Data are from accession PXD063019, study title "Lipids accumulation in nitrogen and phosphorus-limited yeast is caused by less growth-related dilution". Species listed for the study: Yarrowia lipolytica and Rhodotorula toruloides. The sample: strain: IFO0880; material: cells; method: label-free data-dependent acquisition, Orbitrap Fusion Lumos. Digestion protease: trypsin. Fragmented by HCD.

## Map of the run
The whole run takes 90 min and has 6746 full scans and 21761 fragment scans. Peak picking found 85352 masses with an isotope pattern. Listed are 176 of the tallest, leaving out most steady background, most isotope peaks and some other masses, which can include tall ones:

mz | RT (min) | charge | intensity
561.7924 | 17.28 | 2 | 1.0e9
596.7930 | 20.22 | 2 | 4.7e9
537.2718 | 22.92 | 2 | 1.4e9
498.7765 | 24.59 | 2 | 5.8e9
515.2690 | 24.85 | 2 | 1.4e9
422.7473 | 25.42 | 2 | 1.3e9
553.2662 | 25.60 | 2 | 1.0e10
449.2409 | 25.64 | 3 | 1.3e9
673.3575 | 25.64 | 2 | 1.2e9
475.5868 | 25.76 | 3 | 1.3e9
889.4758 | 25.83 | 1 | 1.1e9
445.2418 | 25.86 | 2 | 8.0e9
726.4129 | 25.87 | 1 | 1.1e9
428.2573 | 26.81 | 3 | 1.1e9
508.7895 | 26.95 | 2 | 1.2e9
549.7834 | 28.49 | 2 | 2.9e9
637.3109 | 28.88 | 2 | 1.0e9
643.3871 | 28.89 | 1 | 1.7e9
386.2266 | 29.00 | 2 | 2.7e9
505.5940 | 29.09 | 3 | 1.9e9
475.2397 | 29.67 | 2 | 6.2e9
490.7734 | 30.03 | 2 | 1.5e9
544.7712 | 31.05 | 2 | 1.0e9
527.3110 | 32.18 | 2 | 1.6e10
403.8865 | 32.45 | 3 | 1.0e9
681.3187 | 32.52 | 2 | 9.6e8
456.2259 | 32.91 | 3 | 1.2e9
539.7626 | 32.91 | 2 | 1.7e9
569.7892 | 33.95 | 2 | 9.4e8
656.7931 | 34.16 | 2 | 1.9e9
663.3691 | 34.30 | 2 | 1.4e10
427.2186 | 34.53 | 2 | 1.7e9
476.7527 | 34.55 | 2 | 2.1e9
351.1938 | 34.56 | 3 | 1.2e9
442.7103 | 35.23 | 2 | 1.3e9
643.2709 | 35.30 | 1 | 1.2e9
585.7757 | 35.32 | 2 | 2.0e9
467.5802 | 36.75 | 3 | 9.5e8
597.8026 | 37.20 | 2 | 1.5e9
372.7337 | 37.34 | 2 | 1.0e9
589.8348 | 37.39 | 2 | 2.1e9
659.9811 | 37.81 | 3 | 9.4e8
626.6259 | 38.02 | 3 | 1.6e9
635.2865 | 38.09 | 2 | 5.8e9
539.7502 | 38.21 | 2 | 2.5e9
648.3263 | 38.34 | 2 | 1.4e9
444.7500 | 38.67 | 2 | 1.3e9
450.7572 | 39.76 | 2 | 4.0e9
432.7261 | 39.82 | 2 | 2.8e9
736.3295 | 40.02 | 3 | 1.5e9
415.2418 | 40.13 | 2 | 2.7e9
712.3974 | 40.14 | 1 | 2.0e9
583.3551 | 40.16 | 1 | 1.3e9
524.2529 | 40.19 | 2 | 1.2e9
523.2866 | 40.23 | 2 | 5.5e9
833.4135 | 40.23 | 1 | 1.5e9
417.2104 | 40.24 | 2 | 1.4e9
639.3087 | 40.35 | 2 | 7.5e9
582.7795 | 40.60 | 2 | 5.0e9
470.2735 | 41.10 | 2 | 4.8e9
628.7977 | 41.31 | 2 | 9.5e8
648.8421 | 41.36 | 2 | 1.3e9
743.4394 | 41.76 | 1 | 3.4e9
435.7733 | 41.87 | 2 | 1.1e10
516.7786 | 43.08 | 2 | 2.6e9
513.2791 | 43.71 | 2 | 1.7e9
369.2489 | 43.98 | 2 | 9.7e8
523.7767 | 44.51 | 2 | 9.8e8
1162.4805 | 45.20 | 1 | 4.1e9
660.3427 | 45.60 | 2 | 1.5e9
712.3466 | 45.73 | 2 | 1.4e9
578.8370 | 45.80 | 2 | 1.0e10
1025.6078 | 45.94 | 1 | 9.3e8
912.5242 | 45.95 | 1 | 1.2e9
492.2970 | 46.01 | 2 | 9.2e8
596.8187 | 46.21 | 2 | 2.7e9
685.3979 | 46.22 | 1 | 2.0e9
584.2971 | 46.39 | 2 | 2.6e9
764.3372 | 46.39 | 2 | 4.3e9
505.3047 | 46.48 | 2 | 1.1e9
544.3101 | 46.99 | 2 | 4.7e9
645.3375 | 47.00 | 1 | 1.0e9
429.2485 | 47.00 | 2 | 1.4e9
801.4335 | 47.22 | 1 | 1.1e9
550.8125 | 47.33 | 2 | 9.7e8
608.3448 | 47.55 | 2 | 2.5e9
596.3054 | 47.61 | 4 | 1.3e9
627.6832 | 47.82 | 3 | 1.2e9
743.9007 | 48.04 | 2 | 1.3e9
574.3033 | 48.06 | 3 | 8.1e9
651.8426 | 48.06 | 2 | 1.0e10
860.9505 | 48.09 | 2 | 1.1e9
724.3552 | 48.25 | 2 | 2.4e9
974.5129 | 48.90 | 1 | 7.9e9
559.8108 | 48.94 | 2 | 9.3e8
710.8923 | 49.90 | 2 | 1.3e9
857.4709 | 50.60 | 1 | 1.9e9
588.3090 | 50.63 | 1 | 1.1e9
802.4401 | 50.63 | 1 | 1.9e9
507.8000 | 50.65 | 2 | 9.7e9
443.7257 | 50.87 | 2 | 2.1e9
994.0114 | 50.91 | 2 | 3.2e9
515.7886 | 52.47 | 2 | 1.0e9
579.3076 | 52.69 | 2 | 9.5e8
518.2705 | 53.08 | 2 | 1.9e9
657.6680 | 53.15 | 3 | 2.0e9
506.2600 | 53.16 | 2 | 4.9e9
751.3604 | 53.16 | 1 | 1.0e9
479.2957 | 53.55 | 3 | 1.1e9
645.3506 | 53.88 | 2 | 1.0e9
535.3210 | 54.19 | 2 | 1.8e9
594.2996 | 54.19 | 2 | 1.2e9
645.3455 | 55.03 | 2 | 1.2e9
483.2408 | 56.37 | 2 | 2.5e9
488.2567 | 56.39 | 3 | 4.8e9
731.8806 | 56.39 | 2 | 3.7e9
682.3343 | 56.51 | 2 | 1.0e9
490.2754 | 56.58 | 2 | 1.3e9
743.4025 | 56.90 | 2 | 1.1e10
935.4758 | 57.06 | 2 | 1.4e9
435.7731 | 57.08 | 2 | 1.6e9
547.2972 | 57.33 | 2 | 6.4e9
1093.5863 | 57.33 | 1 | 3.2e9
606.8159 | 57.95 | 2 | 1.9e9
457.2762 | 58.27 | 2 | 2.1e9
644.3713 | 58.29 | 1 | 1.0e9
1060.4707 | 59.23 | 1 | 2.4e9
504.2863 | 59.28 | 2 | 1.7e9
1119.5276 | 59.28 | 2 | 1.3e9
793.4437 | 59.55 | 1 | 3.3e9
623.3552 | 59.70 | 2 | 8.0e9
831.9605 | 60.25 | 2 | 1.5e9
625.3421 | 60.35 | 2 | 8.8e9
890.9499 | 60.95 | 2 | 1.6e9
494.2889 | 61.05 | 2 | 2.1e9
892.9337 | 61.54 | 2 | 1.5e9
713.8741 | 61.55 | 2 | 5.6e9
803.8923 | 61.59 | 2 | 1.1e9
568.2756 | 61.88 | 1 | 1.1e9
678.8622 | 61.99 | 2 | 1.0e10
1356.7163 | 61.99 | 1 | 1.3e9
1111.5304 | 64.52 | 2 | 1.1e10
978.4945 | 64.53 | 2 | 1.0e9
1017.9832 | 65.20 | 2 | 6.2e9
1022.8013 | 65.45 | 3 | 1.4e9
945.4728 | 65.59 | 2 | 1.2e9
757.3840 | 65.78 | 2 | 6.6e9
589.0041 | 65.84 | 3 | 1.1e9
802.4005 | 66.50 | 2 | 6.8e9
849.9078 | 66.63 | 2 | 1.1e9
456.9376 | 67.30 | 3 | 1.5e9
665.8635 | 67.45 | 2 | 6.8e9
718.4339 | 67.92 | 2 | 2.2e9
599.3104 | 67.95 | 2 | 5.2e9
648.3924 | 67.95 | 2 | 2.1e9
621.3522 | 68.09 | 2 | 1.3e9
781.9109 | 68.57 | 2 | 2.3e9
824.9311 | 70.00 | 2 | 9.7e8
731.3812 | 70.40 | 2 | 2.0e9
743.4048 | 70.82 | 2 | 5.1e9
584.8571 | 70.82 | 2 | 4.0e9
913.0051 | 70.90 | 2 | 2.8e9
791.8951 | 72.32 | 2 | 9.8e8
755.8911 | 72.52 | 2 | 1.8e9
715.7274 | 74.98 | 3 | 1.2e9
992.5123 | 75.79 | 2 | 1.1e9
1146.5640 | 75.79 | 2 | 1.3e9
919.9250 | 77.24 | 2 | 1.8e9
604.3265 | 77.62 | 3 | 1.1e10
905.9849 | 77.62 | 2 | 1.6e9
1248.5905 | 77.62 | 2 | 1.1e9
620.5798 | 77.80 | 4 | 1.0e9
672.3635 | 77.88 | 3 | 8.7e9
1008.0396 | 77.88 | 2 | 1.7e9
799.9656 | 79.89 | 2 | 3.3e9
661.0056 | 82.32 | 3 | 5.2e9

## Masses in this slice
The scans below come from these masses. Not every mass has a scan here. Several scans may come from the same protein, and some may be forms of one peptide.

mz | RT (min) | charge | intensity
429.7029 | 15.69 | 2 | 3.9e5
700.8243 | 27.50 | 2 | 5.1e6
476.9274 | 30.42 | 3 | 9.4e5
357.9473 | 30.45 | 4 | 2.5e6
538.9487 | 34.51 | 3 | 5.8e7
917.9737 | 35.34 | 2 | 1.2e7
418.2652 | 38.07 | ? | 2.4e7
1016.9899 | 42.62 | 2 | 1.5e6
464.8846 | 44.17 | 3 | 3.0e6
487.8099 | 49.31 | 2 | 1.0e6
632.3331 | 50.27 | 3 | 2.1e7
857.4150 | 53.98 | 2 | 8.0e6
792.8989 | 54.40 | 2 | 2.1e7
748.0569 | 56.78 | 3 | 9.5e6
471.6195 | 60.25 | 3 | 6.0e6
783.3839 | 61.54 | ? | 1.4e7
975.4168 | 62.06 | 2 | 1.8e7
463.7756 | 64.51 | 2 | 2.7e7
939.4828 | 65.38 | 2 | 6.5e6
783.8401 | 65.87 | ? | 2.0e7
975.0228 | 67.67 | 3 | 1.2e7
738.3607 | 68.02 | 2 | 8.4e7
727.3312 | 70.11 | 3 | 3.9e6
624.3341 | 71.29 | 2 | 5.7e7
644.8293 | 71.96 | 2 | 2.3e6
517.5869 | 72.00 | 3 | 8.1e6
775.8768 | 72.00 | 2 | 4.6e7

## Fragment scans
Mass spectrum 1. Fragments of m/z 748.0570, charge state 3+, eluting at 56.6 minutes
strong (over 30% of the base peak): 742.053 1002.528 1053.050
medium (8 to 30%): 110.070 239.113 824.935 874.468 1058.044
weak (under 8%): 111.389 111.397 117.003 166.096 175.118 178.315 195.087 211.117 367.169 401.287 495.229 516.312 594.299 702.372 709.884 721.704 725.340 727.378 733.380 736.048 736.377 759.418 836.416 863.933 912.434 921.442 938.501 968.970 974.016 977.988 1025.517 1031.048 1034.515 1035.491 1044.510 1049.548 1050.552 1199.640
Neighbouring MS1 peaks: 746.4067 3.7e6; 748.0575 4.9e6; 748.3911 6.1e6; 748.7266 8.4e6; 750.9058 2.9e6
Fragment assignments:
- y(1), 175.118
- y(3), 401.287
- y(4), 516.312
- y(13)^2, 709.884
- y(14)^2, 759.418
- y(15)^2, 824.935
- y(16)^2, 874.468
- y(17)^2, 938.501
- y(18)^2, 974.016
- y(19)^2, 1002.528
- y(20)^2, 1053.050
- y(20)^3, 702.372
- b(2), 239.113
- b(4), 367.169
- b(5), 495.229
- b(6), 594.299
- b(7), 725.340
- b(17)^2, 863.933
- b(18)^2, 921.442
- b(19)^2, 977.988
- b(20)^2, 1034.515
- y(11)-NH3, 1199.640
- b(18)-H2O^2, 912.434
- b(19)-H2O^2, 968.970
- b(20)-H2O^2, 1025.517
- a(2), 211.117
- p-H2O^3, 742.053
- imm(H), 110.070
Candidate peptides:
1) HTGAQVMVTTGGTTLRDDILR, confident
Source protein: RNA helicase (FGENESH: predicted gene_18.30, A0A0K3CR90)

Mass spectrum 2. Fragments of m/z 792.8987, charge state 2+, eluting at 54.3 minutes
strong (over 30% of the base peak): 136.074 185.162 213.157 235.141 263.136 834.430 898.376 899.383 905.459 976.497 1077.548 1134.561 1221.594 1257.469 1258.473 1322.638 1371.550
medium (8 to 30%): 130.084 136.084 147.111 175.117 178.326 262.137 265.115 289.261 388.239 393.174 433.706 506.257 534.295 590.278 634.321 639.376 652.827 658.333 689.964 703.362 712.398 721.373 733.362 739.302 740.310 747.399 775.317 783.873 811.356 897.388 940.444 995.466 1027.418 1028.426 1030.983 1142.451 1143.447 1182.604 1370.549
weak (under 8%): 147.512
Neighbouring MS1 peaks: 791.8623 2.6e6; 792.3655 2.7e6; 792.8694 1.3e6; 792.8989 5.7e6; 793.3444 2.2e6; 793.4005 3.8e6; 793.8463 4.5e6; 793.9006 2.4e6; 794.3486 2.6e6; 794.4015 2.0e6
Fragment assignments:
- y(1), 147.111
- y(2), 262.137
- y(3), 393.174
- y(4), 506.257
- y(5), 634.321
- y(6), 747.399
- y(7), 834.430
- y(8), 905.459
- y(9), 976.497
- y(10), 1077.548
- y(11), 1134.561
- y(12), 1221.594
- y(13), 1322.638
- b(2), 263.136
- y(1)-NH3, 130.084
- y(13)-H2O^2, 652.827
- a(2), 235.141
- p-H2O^2, 783.873
- YT internal, 265.115
- imm(Y), 136.074
Candidate peptides:
1) VYTSGTAASLQLMDK, confident
Source protein: Citrate synthase (Rt10032_c07g3322, A0A511KHA7)

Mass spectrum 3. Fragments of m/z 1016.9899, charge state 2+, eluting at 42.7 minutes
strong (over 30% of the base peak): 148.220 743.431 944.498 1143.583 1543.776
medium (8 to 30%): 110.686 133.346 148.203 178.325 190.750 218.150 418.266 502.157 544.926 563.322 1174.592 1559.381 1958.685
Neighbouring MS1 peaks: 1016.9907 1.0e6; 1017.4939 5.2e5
Fragment assignments:
- y(2), 218.150
- y(4), 418.266
- y(7), 743.431
- y(9), 944.498
- y(11), 1143.583
- y(15), 1543.776
Candidate peptides:
1) STTAEGSQQQASNPVESLAK, fairly confident
Source protein: RHTO0S31e00210g1_1 (RHTO0S_31e00210g, A0A061BRP1)

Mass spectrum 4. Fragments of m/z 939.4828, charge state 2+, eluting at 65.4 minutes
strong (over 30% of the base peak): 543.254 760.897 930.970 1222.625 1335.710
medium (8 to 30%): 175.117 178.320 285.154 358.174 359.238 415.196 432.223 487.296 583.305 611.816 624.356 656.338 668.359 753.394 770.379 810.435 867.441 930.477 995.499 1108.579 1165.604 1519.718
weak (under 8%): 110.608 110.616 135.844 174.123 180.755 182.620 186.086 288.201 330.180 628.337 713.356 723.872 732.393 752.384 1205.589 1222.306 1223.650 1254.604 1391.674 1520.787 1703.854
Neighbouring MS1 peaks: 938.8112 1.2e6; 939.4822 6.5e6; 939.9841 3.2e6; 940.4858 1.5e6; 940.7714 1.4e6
Fragment assignments:
- y(1), 175.117
- y(2), 288.201
- y(3), 359.238
- y(4), 487.296
- y(5), 624.356
- y(6), 753.394
- y(7), 867.441
- y(8), 995.499
- y(9), 1108.579
- y(10), 1165.604
- y(10)^2, 583.305
- y(11), 1222.625
- y(11)^2, 611.816
- y(12), 1335.710
- y(12)^2, 668.359
- y(13)^2, 732.393
- y(14), 1520.787
- y(14)^2, 760.897
- y(15)^2, 810.435
- b(3), 358.174
- b(4), 415.196
- b(5), 543.254
- b(6), 656.338
- b(7), 713.356
- b(8), 770.379
- b(12), 1254.604
- b(13), 1391.674
- b(14), 1519.718
- b(16), 1703.854
- y(11)-NH3, 1205.589
- y(13)-NH3^2, 723.872
- a(3), 330.180
- p-H2O^2, 930.477
- p-NH3^2, 930.970
- GQ internal, 186.086
- VGQ internal, 285.154
- FVGQ internal, 432.223
Candidate peptides:
1) [Gln->pyro-Glu]-QFVGQLGGLQNEHQALR, confident
Source protein: RHTO0S03e08658g1_1 (RHTO0S_03e08658g, A0A061AL96)

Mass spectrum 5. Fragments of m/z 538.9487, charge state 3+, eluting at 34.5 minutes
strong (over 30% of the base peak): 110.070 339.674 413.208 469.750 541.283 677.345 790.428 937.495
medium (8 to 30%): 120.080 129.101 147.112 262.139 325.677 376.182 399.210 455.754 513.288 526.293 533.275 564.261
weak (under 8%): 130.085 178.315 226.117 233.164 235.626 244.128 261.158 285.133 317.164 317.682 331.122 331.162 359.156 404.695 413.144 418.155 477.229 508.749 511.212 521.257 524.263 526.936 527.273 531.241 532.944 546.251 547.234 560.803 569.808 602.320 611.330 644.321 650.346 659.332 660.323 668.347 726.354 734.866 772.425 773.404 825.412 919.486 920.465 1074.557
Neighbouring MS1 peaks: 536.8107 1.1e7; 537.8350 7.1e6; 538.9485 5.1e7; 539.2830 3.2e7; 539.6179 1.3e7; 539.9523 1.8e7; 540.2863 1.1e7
Fragment assignments:
- y(1), 147.112
- y(2), 262.139
- y(3), 376.182
- y(4), 477.229
- y(5), 564.261
- y(6), 677.345
- y(7), 790.428
- y(8), 937.495
- y(9), 1074.557
- b(3), 399.210
- b(4)^2, 235.626
- b(5), 541.283
- b(6)^2, 339.674
- b(7), 825.412
- b(7)^2, 413.208
- b(8)^2, 469.750
- b(9)^2, 526.293
- b(10)^2, 569.808
- b(13)^2, 734.866
- y(1)-H2O, 129.101
- y(1)-NH3, 130.085
- y(2)-H2O, 244.128
- y(3)-NH3, 359.156
- y(5)-H2O, 546.251
- y(5)-NH3, 547.234
- y(6)-H2O, 659.332
- y(7)-H2O, 772.425
- y(7)-NH3, 773.404
- y(8)-H2O, 919.486
- y(8)-NH3, 920.465
- b(6)-NH3^2, 331.162
- b(7)-NH3^2, 404.695
- b(10)-H2O^2, 560.803
- b(11)-H2O^2, 611.330
- b(12)-H2O^2, 668.347
- b(13)-NH3^2, 726.354
- a(5), 513.288
- p-H2O^3, 532.944
- p-NH3^3, 533.275
- FL-CO internal, 233.164
- FL internal, 261.158
- HF internal, 285.133
- TND internal, 331.122
- STND internal, 418.155
- imm(H), 110.070
- imm(F), 120.080
Candidate peptides:
1) RQNAAHFLLSTNDK, confident
Source protein: Protein phosphatase PP2A regulatory subunit B (Rt10032_c03g1552, A0A511KC36)

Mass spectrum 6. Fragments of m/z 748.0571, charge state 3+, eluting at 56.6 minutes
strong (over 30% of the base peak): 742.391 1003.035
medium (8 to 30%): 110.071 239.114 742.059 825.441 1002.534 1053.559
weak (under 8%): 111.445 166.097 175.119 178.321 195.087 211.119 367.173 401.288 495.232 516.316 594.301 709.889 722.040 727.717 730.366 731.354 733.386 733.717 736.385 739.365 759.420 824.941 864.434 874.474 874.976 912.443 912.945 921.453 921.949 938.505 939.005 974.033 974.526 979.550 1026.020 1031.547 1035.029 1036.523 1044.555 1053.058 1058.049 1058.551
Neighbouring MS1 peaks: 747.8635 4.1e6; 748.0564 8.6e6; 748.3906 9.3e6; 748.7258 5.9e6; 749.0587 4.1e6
Same precursor as scan 1 and at about the same time. Shared peaks include that scan's y(4), y(13)^2, y(14)^2, y(15)^2, y(16)^2, y(17)^2, y(19)^2 and y(20)^2.
Fragment assignments:
- y(1), 175.119
- y(3), 401.288
- y(4), 516.316
- y(13)^2, 709.889
- y(14)^2, 759.420
- y(15)^2, 824.941
- y(16)^2, 874.474
- y(17)^2, 938.505
- y(19)^2, 1002.534
- y(20)^2, 1053.058
- b(2), 239.114
- b(4), 367.173
- b(5), 495.232
- b(6), 594.301
- b(18)^2, 921.453
- b(18)-H2O^2, 912.443
- b(20)-NH3^2, 1026.020
- a(2), 211.119
- p-H2O^3, 742.059
- p-NH3^3, 742.391
- imm(H), 110.071
- y(15)^2 13C, 825.441
- y(16)^2 13C, 874.976
- b(18)-H2O^2 13C, 912.945
- b(18)^2 13C, 921.949
- y(17)^2 13C, 939.005
Candidate peptides:
1) HTGAQVMVTTGGTTLRDDILR, confident
Source protein: RNA helicase (FGENESH: predicted gene_18.30, A0A0K3CR90)

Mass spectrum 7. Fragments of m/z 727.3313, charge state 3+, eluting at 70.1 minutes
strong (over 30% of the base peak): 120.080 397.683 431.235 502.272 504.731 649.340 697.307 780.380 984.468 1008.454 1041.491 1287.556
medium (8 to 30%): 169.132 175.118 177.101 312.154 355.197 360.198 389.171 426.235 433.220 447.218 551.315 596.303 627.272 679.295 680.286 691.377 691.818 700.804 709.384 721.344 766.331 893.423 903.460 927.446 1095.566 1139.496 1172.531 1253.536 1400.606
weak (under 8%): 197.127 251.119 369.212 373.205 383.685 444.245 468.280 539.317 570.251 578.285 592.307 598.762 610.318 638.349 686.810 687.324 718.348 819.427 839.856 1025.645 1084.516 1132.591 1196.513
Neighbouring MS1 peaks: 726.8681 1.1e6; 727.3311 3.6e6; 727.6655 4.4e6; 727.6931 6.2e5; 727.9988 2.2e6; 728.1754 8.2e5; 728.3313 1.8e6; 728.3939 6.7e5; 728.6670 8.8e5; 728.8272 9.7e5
Fragment assignments:
- y(1), 175.118
- y(3), 360.198
- y(4), 431.235
- y(5), 502.272
- y(6), 649.340
- y(7), 780.380
- y(8), 927.446
- y(9), 984.468
- y(10), 1041.491
- y(11), 1172.531
- y(12), 1287.556
- b(7), 697.307
- b(8)^2, 397.683
- b(9), 893.423
- b(9)^2, 447.218
- b(10), 1008.454
- b(10)^2, 504.731
- b(11), 1139.496
- b(11)^2, 570.251
- b(12), 1196.513
- b(12)^2, 598.762
- b(13), 1253.536
- b(13)^2, 627.272
- b(14), 1400.606
- b(14)^2, 700.804
- b(15)^2, 766.331
- b(16)^2, 839.856
- b(7)-H2O, 679.295
- b(7)-NH3, 680.286
- b(8)-NH3^2, 389.171
- PV-CO internal, 169.132
- PV internal, 197.127
- PVD internal, 312.154
- imm(F), 120.080
Candidate peptides:
1) MLHGGSNPVDMGGFMFAAGQR, confident
Source protein: Small ribosomal subunit protein uS5m (FGENESH: predicted gene_9.98, A0A0K3CNY6)

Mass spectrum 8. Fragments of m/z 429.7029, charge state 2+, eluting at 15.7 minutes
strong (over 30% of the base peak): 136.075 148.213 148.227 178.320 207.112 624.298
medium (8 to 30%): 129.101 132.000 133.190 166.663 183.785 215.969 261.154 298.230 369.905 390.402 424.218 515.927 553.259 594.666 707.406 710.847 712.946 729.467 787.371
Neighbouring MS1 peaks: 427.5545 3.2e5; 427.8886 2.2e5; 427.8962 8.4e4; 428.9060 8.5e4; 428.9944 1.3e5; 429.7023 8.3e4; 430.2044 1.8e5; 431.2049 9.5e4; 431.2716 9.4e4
Fragment assignments:
- y(2), 261.154
- y(3), 424.218
- y(4), 553.259
- y(5), 624.298
- y(1)-H2O, 129.101
- a(2), 207.112
- imm(Y), 136.075
Candidate peptides:
1) AYAEYNK, confident
Source protein: Uncharacterized protein (AAT19DRAFT_15113, A0A2T0A6K6)

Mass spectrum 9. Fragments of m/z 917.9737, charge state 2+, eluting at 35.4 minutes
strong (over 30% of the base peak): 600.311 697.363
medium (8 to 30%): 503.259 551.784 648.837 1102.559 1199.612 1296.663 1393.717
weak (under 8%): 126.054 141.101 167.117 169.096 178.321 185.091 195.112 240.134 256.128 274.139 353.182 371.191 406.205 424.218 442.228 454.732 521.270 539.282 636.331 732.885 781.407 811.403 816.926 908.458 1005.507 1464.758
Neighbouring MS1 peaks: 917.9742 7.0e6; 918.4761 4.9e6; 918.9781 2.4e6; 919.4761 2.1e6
Fragment assignments: none
Candidate peptides: none found

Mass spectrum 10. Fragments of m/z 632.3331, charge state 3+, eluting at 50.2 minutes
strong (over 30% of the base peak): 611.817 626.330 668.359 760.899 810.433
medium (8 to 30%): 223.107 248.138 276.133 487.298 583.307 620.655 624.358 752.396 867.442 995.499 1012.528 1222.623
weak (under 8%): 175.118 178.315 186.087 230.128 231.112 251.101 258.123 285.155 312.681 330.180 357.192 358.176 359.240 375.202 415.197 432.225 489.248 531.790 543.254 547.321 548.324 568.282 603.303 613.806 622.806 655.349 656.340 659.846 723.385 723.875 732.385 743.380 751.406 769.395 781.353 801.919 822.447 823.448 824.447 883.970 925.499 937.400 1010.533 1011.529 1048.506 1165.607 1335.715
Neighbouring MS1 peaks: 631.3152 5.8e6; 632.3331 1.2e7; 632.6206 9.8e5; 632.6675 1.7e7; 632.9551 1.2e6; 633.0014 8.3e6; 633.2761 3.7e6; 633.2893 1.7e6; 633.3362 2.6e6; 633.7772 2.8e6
Compared with scan 4, this peptide measures about 17.03 Da heavier. Shared peaks include scan 4's y(10)^2, y(11), y(11)^2, y(12), y(12)^2, y(13)^2, y(14)^2 and y(15)^2. Moved by the same mass: scan 4's b(3) to 375.202, b(4) to 432.225.
Fragment assignments:
- y(1), 175.118
- y(3), 359.240
- y(4), 487.298
- y(5), 624.358
- y(5)^2, 312.681
- y(7), 867.442
- y(8), 995.499
- y(10), 1165.607
- y(10)^2, 583.307
- y(11), 1222.623
- y(11)^2, 611.817
- y(12), 1335.715
- y(12)^2, 668.359
- y(13)^2, 732.385
- y(14)^2, 760.899
- y(15)^2, 810.433
- y(16)^2, 883.970
- b(2), 276.133
- b(3), 375.202
- b(4), 432.225
- y(8)-H2O^2, 489.248
- y(11)-NH3^2, 603.303
- y(12)-NH3^2, 659.846
- y(13)-H2O^2, 723.385
- y(13)-NH3^2, 723.875
- y(15)-NH3^2, 801.919
- b(2)-H2O, 258.123
- b(3)-H2O, 357.192
- b(3)-NH3, 358.176
- b(4)-NH3, 415.197
- b(5)-NH3, 543.254
- b(6)-H2O, 655.349
- b(6)-NH3, 656.340
- b(8)-H2O, 769.395
- b(10)-H2O, 1010.533
- b(10)-NH3, 1011.529
- a(2), 248.138
- p-H2O^3, 626.330
- GQ internal, 186.087
- VGQ internal, 285.155
Candidate peptides:
1) QFVGQLGGLQNEHQALR, confident
Source protein: RHTO0S03e08658g1_1 (RHTO0S_03e08658g, A0A061AL96)

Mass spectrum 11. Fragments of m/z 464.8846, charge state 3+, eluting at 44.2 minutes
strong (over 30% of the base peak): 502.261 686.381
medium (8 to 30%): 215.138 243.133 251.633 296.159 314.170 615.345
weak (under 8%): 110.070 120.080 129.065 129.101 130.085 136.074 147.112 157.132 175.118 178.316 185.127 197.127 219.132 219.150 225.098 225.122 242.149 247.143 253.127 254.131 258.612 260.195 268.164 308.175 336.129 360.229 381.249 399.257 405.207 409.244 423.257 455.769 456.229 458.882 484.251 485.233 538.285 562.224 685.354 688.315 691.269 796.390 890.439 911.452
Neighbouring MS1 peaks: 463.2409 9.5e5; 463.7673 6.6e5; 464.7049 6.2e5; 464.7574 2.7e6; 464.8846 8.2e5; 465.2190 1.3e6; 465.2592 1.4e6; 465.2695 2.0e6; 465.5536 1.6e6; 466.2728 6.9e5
Fragment assignments:
- y(1), 147.112
- y(2), 260.195
- y(3), 423.257
- y(4), 538.285
- y(5), 685.354
- y(7), 911.452
- y(7)^2, 456.229
- y(1)-H2O, 129.101
- y(1)-NH3, 130.085
- y(6)-H2O, 796.390
- b(3)-NH3, 336.129
- b(5)-NH3, 562.224
- b(6)-NH3, 691.269
- p-H2O^3, 458.882
- imm(H), 110.070
- imm(F), 120.080
- imm(Y), 136.074
Candidate peptides:
1) QSHEPEFDYLK, fairly confident
Source protein: Protein phosphatase PP2A regulatory subunit B (Rt10032_c03g1552, A0A511KC36)

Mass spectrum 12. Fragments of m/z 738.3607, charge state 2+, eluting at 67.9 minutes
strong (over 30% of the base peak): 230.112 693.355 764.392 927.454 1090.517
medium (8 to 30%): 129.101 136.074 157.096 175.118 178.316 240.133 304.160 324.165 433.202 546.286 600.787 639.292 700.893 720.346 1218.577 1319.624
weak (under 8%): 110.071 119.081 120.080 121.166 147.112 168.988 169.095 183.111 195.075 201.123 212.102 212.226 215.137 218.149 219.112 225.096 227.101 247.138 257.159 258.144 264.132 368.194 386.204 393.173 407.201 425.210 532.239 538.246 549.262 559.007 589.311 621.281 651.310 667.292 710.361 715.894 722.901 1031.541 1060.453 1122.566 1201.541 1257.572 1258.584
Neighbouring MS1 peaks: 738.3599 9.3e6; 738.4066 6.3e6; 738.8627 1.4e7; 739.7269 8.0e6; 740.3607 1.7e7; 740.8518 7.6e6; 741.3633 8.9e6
Fragment assignments:
- y(1), 175.118
- y(2), 304.160
- y(3), 433.202
- y(4), 546.286
- y(5), 693.355
- y(6), 764.392
- y(7), 927.454
- y(8), 1090.517
- y(9), 1218.577
- y(10), 1319.624
- b(2), 157.096
- b(3), 258.144
- b(4), 386.204
- b(5), 549.262
- y(9)-NH3, 1201.541
- y(9)-H2O^2, 600.787
- y(10)-H2O^2, 651.310
- b(3)-H2O, 240.133
- b(4)-H2O, 368.194
- b(5)-NH3, 532.239
- a(2), 129.101
- VT-H2O internal, 183.111
- VT internal, 201.123
- TQ-H2O internal, 212.102
- AF internal, 219.112
- TQ internal, 230.112
- TQY internal, 393.173
- imm(F), 120.080
- imm(Y), 136.074
Candidate peptides:
1) GVTQYYAFLEER, confident
Source protein: RNA helicase (FGENESH: predicted gene_18.30, A0A0K3CR90)

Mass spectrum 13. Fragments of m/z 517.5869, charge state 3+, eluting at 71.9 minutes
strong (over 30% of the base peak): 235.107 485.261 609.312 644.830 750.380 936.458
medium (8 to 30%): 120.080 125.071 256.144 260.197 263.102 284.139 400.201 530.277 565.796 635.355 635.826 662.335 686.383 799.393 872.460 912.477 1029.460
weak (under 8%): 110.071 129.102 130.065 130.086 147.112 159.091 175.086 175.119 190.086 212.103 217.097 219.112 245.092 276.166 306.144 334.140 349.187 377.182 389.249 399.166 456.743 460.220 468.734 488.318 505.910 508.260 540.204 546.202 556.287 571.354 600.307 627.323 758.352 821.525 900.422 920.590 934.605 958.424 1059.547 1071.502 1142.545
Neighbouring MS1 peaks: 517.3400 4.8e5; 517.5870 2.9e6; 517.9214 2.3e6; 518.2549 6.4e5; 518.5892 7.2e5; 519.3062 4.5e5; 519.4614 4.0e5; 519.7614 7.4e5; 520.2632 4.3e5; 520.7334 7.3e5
Fragment assignments:
- y(1), 147.112
- y(2), 260.197
- y(6), 662.335
- y(7), 799.393
- y(7)^2, 400.201
- y(8), 912.477
- y(8)^2, 456.743
- y(9), 1059.547
- y(9)^2, 530.277
- y(10)^2, 565.796
- y(11)^2, 609.312
- y(12)^2, 644.830
- b(2), 263.102
- b(3), 334.140
- y(1)-H2O, 129.102
- y(1)-NH3, 130.086
- y(11)-H2O^2, 600.307
- y(12)-H2O^2, 635.826
- b(2)-H2O, 245.092
- a(2), 235.107
- a(3), 306.144
- FA internal, 219.112
- FASA internal, 377.182
- imm(H), 110.071
- imm(F), 120.080
Candidate peptides:
1) DFASAFLHGSEELK, confident
Source protein: RHTO0S30e00826g1_1 (RHTO0S_30e00826g, A0A061BIA6)

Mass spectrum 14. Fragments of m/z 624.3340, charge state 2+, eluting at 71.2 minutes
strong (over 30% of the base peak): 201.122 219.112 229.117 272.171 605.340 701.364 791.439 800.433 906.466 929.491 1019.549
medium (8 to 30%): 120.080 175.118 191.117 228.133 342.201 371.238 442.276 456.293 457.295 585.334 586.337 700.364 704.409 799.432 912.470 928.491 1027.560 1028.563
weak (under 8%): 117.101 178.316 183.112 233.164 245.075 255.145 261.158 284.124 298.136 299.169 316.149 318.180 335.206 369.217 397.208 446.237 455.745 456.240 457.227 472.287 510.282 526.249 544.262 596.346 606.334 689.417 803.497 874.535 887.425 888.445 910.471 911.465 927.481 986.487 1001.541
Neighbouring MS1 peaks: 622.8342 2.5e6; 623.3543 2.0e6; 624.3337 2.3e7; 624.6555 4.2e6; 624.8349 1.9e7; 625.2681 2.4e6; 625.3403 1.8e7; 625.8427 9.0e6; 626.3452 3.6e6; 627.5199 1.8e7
Fragment assignments:
- y(1), 175.118
- y(2), 272.171
- y(3), 371.238
- y(4), 442.276
- y(5), 605.340
- y(6), 704.409
- y(7), 791.439
- y(8), 906.466
- y(9), 1019.549
- y(9)^2, 510.282
- b(2), 229.117
- b(3), 342.201
- b(4), 457.227
- b(5), 544.262
- y(2)-NH3, 255.145
- y(9)-H2O, 1001.541
- b(5)-H2O, 526.249
- a(2), 201.122
- LDS-H2O internal, 298.136
- LDS internal, 316.149
Candidate peptides:
1) DILDSVYAVPR, confident
Source protein: Putative membrane protein (AAT19DRAFT_15447, A0A2T0A7A0)

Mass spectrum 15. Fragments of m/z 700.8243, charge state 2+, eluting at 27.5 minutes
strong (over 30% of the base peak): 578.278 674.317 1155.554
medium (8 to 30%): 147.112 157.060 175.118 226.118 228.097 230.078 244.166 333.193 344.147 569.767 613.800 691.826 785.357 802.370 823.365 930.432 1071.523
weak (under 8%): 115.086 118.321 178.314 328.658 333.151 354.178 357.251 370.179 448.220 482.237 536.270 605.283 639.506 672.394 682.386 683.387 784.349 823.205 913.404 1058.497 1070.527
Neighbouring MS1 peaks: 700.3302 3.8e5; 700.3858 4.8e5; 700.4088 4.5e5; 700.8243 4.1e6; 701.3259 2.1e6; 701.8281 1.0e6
Fragment assignments:
- y(1), 147.112
- y(2), 333.193
- y(3), 448.220
- y(5), 674.317
- y(6), 802.370
- y(7), 930.432
- y(8), 1058.497
- y(9), 1155.554
- y(9)^2, 578.278
- y(10)^2, 613.800
- y(6)-H2O, 784.349
- y(6)-NH3, 785.357
- y(7)-NH3, 913.404
- y(9)-NH3^2, 569.767
- y(10)-NH3^2, 605.283
- b(2)-H2O, 157.060
- b(3)-H2O, 228.097
- p-H2O^2, 691.826
- PQ internal, 226.118
- PQQ internal, 354.178
- PQQQ internal, 482.237
Candidate peptides:
1) SSAPQQQPEDWK, confident
Source protein: RNA helicase (FGENESH: predicted gene_18.30, A0A0K3CR90)

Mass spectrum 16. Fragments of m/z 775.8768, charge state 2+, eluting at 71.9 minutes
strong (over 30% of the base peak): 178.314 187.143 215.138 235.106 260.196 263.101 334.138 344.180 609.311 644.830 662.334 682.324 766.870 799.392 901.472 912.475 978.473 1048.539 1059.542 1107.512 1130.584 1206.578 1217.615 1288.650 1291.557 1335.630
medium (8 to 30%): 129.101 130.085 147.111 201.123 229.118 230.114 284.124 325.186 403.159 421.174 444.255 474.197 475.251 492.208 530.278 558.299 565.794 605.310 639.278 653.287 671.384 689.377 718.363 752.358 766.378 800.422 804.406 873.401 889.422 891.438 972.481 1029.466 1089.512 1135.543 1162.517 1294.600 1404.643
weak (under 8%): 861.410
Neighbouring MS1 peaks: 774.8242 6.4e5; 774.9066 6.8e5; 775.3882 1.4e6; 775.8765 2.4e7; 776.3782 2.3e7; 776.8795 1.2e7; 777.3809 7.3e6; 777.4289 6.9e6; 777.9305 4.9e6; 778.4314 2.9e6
The same neutral mass as scan 13, at another charge and at about the same time. The peaks in common include that scan's y(6), y(7), y(8), y(9), y(9)^2, y(10)^2, y(11)^2 and y(12)^2.
Fragment assignments:
- y(1), 147.111
- y(2), 260.196
- y(5), 605.310
- y(6), 662.334
- y(7), 799.392
- y(8), 912.475
- y(9), 1059.542
- y(9)^2, 530.278
- y(10), 1130.584
- y(10)^2, 565.794
- y(11), 1217.615
- y(11)^2, 609.311
- y(12), 1288.650
- y(12)^2, 644.830
- y(13)^2, 718.363
- b(2), 263.101
- b(3), 334.138
- b(4), 421.174
- b(5), 492.208
- b(6), 639.278
- b(7), 752.358
- b(8), 889.422
- b(11), 1162.517
- b(12), 1291.557
- b(13), 1404.643
- y(1)-H2O, 129.101
- y(1)-NH3, 130.085
- b(4)-H2O, 403.159
- b(5)-H2O, 474.197
- a(2), 235.106
- p-H2O^2, 766.870
- ASA internal, 230.114
Candidate peptides:
1) DFASAFLHGSEELK, confident
Source protein: RHTO0S30e00826g1_1 (RHTO0S_30e00826g, A0A061BIA6)

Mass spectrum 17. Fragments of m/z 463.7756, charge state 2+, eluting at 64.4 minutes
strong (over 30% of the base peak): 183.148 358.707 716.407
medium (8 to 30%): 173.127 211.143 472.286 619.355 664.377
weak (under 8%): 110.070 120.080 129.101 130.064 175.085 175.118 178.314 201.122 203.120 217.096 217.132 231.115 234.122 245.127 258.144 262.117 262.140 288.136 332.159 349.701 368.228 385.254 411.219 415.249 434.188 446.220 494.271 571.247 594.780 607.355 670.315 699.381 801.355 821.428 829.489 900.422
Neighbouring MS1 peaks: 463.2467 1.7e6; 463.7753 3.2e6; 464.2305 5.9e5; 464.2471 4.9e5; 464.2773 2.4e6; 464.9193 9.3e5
Fragment assignments:
- y(1), 175.118
- y(3), 385.254
- y(4), 472.286
- y(5), 619.355
- y(6), 716.407
- y(6)^2, 358.707
- y(7), 829.489
- y(7)^2, 415.249
- b(2), 211.143
- y(3)-NH3, 368.228
- y(6)-NH3, 699.381
- y(6)-H2O^2, 349.701
- a(2), 183.148
- PF-CO internal, 217.132
- PF internal, 245.127
- PFS internal, 332.159
- imm(F), 120.080
Candidate peptides:
1) PLPFSPLR, confident
Source protein: RHTO0S30e00826g1_1 (RHTO0S_30e00826g, A0A061BIA6)

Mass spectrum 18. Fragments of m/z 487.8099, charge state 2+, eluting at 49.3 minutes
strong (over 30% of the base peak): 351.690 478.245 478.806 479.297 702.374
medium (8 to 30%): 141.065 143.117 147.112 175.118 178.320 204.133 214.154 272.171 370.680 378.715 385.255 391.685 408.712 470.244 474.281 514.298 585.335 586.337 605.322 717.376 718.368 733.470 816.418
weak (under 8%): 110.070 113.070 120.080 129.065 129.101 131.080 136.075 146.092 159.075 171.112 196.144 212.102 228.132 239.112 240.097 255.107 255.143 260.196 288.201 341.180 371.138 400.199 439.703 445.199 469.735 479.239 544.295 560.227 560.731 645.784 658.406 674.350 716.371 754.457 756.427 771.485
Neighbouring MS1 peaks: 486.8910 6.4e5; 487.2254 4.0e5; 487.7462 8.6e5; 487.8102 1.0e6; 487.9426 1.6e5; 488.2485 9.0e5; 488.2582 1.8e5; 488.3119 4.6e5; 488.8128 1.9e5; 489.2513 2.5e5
Fragment assignments:
- y(1), 147.112
- y(2), 204.133
- y(6), 733.470
- b(5), 658.406
- b(6), 771.485
- y(1)-H2O, 129.101
- b(6)-NH3, 754.457
- a(2), 214.154
- p-H2O^2, 478.806
- p-NH3^2, 479.297
- imm(F), 120.080
Candidate peptides:
1) QIFRLIGK, tentative
Source protein: Citrate synthase (Rt10032_c07g3322, A0A511KHA7), if the peptide is right

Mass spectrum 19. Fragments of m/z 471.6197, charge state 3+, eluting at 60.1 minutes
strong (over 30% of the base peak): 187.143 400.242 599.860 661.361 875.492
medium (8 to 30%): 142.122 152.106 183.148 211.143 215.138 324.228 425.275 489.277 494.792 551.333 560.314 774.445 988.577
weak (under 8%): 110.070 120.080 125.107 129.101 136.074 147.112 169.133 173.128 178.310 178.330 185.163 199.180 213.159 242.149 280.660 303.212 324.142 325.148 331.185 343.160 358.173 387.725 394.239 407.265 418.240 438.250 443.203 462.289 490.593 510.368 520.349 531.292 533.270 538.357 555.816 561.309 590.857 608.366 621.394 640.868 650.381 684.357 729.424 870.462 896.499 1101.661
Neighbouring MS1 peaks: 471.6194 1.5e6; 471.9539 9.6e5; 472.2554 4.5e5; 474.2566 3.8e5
Fragment assignments:
- y(1), 147.112
- y(2), 303.212
- y(3), 418.240
- y(4), 489.277
- y(5), 560.314
- y(5)^2, 280.660
- y(6), 661.361
- y(6)^2, 331.185
- y(7), 774.445
- y(7)^2, 387.725
- y(8), 875.492
- y(8)^2, 438.250
- y(9), 988.577
- y(9)^2, 494.792
- y(10), 1101.661
- y(10)^2, 551.333
- y(11)^2, 599.860
- y(11)^3, 400.242
- y(12)^2, 650.381
- b(2), 215.138
- b(4), 425.275
- b(5), 538.357
- y(1)-H2O, 129.101
- y(11)-H2O^2, 590.857
- b(4)-H2O, 407.265
- b(5)-H2O, 520.349
- b(6)-H2O, 621.394
- a(2), 187.143
- PL-CO internal, 183.148
- PL internal, 211.143
- PLI internal, 324.228
Candidate peptides:
1) LTPLITLTAADRK, confident
Source protein: Transport protein Avl9-domain containing protein (FGENESH: predicted gene_6.254, A0A0K3CJU6)

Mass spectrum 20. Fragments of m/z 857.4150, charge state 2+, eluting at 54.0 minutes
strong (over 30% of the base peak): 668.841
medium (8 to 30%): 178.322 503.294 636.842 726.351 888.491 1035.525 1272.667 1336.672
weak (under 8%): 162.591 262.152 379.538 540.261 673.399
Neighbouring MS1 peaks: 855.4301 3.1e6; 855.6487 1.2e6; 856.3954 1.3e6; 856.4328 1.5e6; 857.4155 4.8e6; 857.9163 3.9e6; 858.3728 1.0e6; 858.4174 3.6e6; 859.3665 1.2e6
Fragment assignments:
- y(2), 262.152
- y(4), 503.294
- y(6), 673.399
- y(8), 888.491
- y(9), 1035.525
- y(12), 1336.672
- y(12)^2, 668.841
- y(13)^2, 726.351
- y(12)-CH4SO, 1272.667
- y(12)-CH4SO^2, 636.842
Candidate peptides:
1) VYDPGFM[Oxidation]NTAVLQSR, confident
Source protein: Citrate synthase (Rt10032_c07g3322, A0A511KHA7)

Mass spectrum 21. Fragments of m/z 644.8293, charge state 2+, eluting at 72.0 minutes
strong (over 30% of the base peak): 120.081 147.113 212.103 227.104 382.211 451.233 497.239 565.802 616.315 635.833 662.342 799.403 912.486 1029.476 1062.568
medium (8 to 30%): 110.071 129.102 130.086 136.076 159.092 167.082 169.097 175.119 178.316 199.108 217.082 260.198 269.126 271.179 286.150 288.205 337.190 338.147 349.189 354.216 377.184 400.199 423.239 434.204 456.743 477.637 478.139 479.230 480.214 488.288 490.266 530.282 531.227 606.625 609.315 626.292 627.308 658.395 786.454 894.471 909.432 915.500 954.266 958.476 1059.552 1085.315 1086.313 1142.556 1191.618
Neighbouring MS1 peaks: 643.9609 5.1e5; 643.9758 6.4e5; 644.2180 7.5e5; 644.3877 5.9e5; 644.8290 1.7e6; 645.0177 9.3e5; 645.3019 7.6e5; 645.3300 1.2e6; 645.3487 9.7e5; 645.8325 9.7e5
Compared with scan 13, this peptide measures about 262.09 Da lighter. Shared peaks include that scan's y(7), y(7)^2, y(8), y(8)^2, y(9), y(9)^2, y(10)^2 and y(11)^2.
Fragment assignments:
- y(1), 147.113
- y(2), 260.198
- y(6), 662.342
- y(7), 799.403
- y(7)^2, 400.199
- y(8), 912.486
- y(8)^2, 456.743
- y(9), 1059.552
- y(9)^2, 530.282
- y(10)^2, 565.802
- y(11)^2, 609.315
- b(4), 377.184
- b(5), 490.266
- b(10), 1029.476
- b(11), 1142.556
- y(1)-H2O, 129.102
- y(1)-NH3, 130.086
- y(8)-H2O, 894.471
- b(3)-H2O, 212.103
- a(4), 349.189
- p-H2O^2, 635.833
- SE internal, 217.082
- imm(H), 110.071
- imm(F), 120.081
Candidate peptides:
1) ASAFLHGSEELK, confident
Source protein: RHTO0S30e00826g1_1 (RHTO0S_30e00826g, A0A061BIA6)

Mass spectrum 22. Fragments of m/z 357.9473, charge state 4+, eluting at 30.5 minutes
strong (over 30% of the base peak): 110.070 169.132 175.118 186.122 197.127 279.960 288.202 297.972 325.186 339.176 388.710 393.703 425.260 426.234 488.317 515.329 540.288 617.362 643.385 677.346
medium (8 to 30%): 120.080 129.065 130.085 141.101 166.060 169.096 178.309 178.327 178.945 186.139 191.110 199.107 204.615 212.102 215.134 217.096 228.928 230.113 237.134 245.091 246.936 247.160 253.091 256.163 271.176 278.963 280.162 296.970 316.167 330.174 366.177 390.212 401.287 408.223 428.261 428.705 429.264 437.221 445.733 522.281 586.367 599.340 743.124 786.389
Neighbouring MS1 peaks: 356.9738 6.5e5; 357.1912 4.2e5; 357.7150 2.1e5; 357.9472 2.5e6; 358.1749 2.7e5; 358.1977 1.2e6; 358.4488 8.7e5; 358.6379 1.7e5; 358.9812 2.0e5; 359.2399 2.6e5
Fragment assignments:
- y(1), 175.118
- y(2), 288.202
- y(3), 425.260
- y(4), 540.288
- y(5), 677.346
- y(5)^2, 339.176
- y(6)^2, 388.710
- y(7)^2, 445.733
- b(2), 197.127
- b(3), 325.186
- b(4), 426.234
- y(2)-NH3, 271.176
- y(4)-H2O, 522.281
- y(5)-H2O^2, 330.174
- y(7)-NH3^2, 437.221
- b(4)-H2O, 408.223
- a(2), 169.132
- QT-H2O internal, 212.102
- QT internal, 230.113
- VH internal, 237.134
- HD internal, 253.091
- DHL internal, 366.177
- imm(H), 110.070
Candidate peptides:
1) PVQTINVHDHLR, confident
Source protein: Protein phosphatase PP2A regulatory subunit B (Rt10032_c03g1552, A0A511KC36)

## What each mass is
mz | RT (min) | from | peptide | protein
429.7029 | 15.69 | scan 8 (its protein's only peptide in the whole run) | AYAEYNK | Uncharacterized protein (A0A2T0A6K6) (rests on one peptide)
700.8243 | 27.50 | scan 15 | SSAPQQQPEDWK | RNA helicase (A0A0K3CR90)
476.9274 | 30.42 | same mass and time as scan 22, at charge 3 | PVQTINVHDHLR | Protein phosphatase PP2A regulatory subunit B (A0A511KC36)
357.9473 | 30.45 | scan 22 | PVQTINVHDHLR | Protein phosphatase PP2A regulatory subunit B (A0A511KC36)
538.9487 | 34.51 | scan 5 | RQNAAHFLLSTNDK | Protein phosphatase PP2A regulatory subunit B (A0A511KC36)
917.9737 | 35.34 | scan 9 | unknown | -
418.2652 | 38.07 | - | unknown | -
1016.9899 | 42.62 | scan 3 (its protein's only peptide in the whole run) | STTAEGSQQQASNPVESLAK | RHTO0S31e00210g1_1 (A0A061BRP1) (rests on one peptide)
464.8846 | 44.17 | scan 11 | QSHEPEFDYLK | Protein phosphatase PP2A regulatory subunit B (A0A511KC36)
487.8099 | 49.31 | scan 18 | QIFRLIGK (uncertain) | Citrate synthase (A0A511KHA7), if the peptide is right
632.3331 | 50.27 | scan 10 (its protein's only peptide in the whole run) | QFVGQLGGLQNEHQALR | RHTO0S03e08658g1_1 (A0A061AL96) (rests on one peptide)
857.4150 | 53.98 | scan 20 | VYDPGFM[Oxidation]NTAVLQSR | Citrate synthase (A0A511KHA7)
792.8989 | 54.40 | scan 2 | VYTSGTAASLQLMDK | Citrate synthase (A0A511KHA7)
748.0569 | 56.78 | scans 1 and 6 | HTGAQVMVTTGGTTLRDDILR | RNA helicase (A0A0K3CR90)
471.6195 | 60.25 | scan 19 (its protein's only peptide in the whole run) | LTPLITLTAADRK | Transport protein Avl9-domain containing protein (A0A0K3CJU6) (rests on one peptide)
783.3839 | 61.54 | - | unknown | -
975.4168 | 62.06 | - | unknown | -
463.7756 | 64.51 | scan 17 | PLPFSPLR | RHTO0S30e00826g1_1 (A0A061BIA6)
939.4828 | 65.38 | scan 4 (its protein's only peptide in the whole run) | [Gln->pyro-Glu]-QFVGQLGGLQNEHQALR | RHTO0S03e08658g1_1 (A0A061AL96) (rests on one peptide)
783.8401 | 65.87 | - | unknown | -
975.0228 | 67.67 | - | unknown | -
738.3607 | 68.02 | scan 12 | GVTQYYAFLEER | RNA helicase (A0A0K3CR90)
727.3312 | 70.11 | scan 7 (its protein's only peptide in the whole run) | MLHGGSNPVDMGGFMFAAGQR | Small ribosomal subunit protein uS5m (A0A0K3CNY6) (rests on one peptide)
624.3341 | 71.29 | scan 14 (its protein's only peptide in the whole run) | DILDSVYAVPR | Putative membrane protein (A0A2T0A7A0) (rests on one peptide)
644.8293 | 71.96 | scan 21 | ASAFLHGSEELK | RHTO0S30e00826g1_1 (A0A061BIA6)
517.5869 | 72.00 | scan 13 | DFASAFLHGSEELK | RHTO0S30e00826g1_1 (A0A061BIA6)
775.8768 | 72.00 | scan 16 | DFASAFLHGSEELK | RHTO0S30e00826g1_1 (A0A061BIA6)

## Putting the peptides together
- Scans 1, 6, 12 and 15: 3 peptides of RNA helicase (FGENESH: predicted gene_18.30, A0A0K3CR90). These scans cover residues 8-19, 136-156 and 253-264 of its 557 residues.
- Scans 2 and 20: 2 peptides of Citrate synthase (Rt10032_c07g3322, A0A511KHA7). These scans cover residues 61-75 and 177-191 of its 488 residues. Scan 18 may belong here too.
- Scans 5, 11 and 22: 3 peptides of Protein phosphatase PP2A regulatory subunit B (Rt10032_c03g1552, A0A511KC36). These scans cover residues 77-87, 103-116 and 352-363 of its 514 residues.
- Scans 13, 16, 17 and 21: 3 peptides of RHTO0S30e00826g1_1 (RHTO0S_30e00826g, A0A061BIA6). These scans cover residues 56-69 and 293-300 of its 300 residues.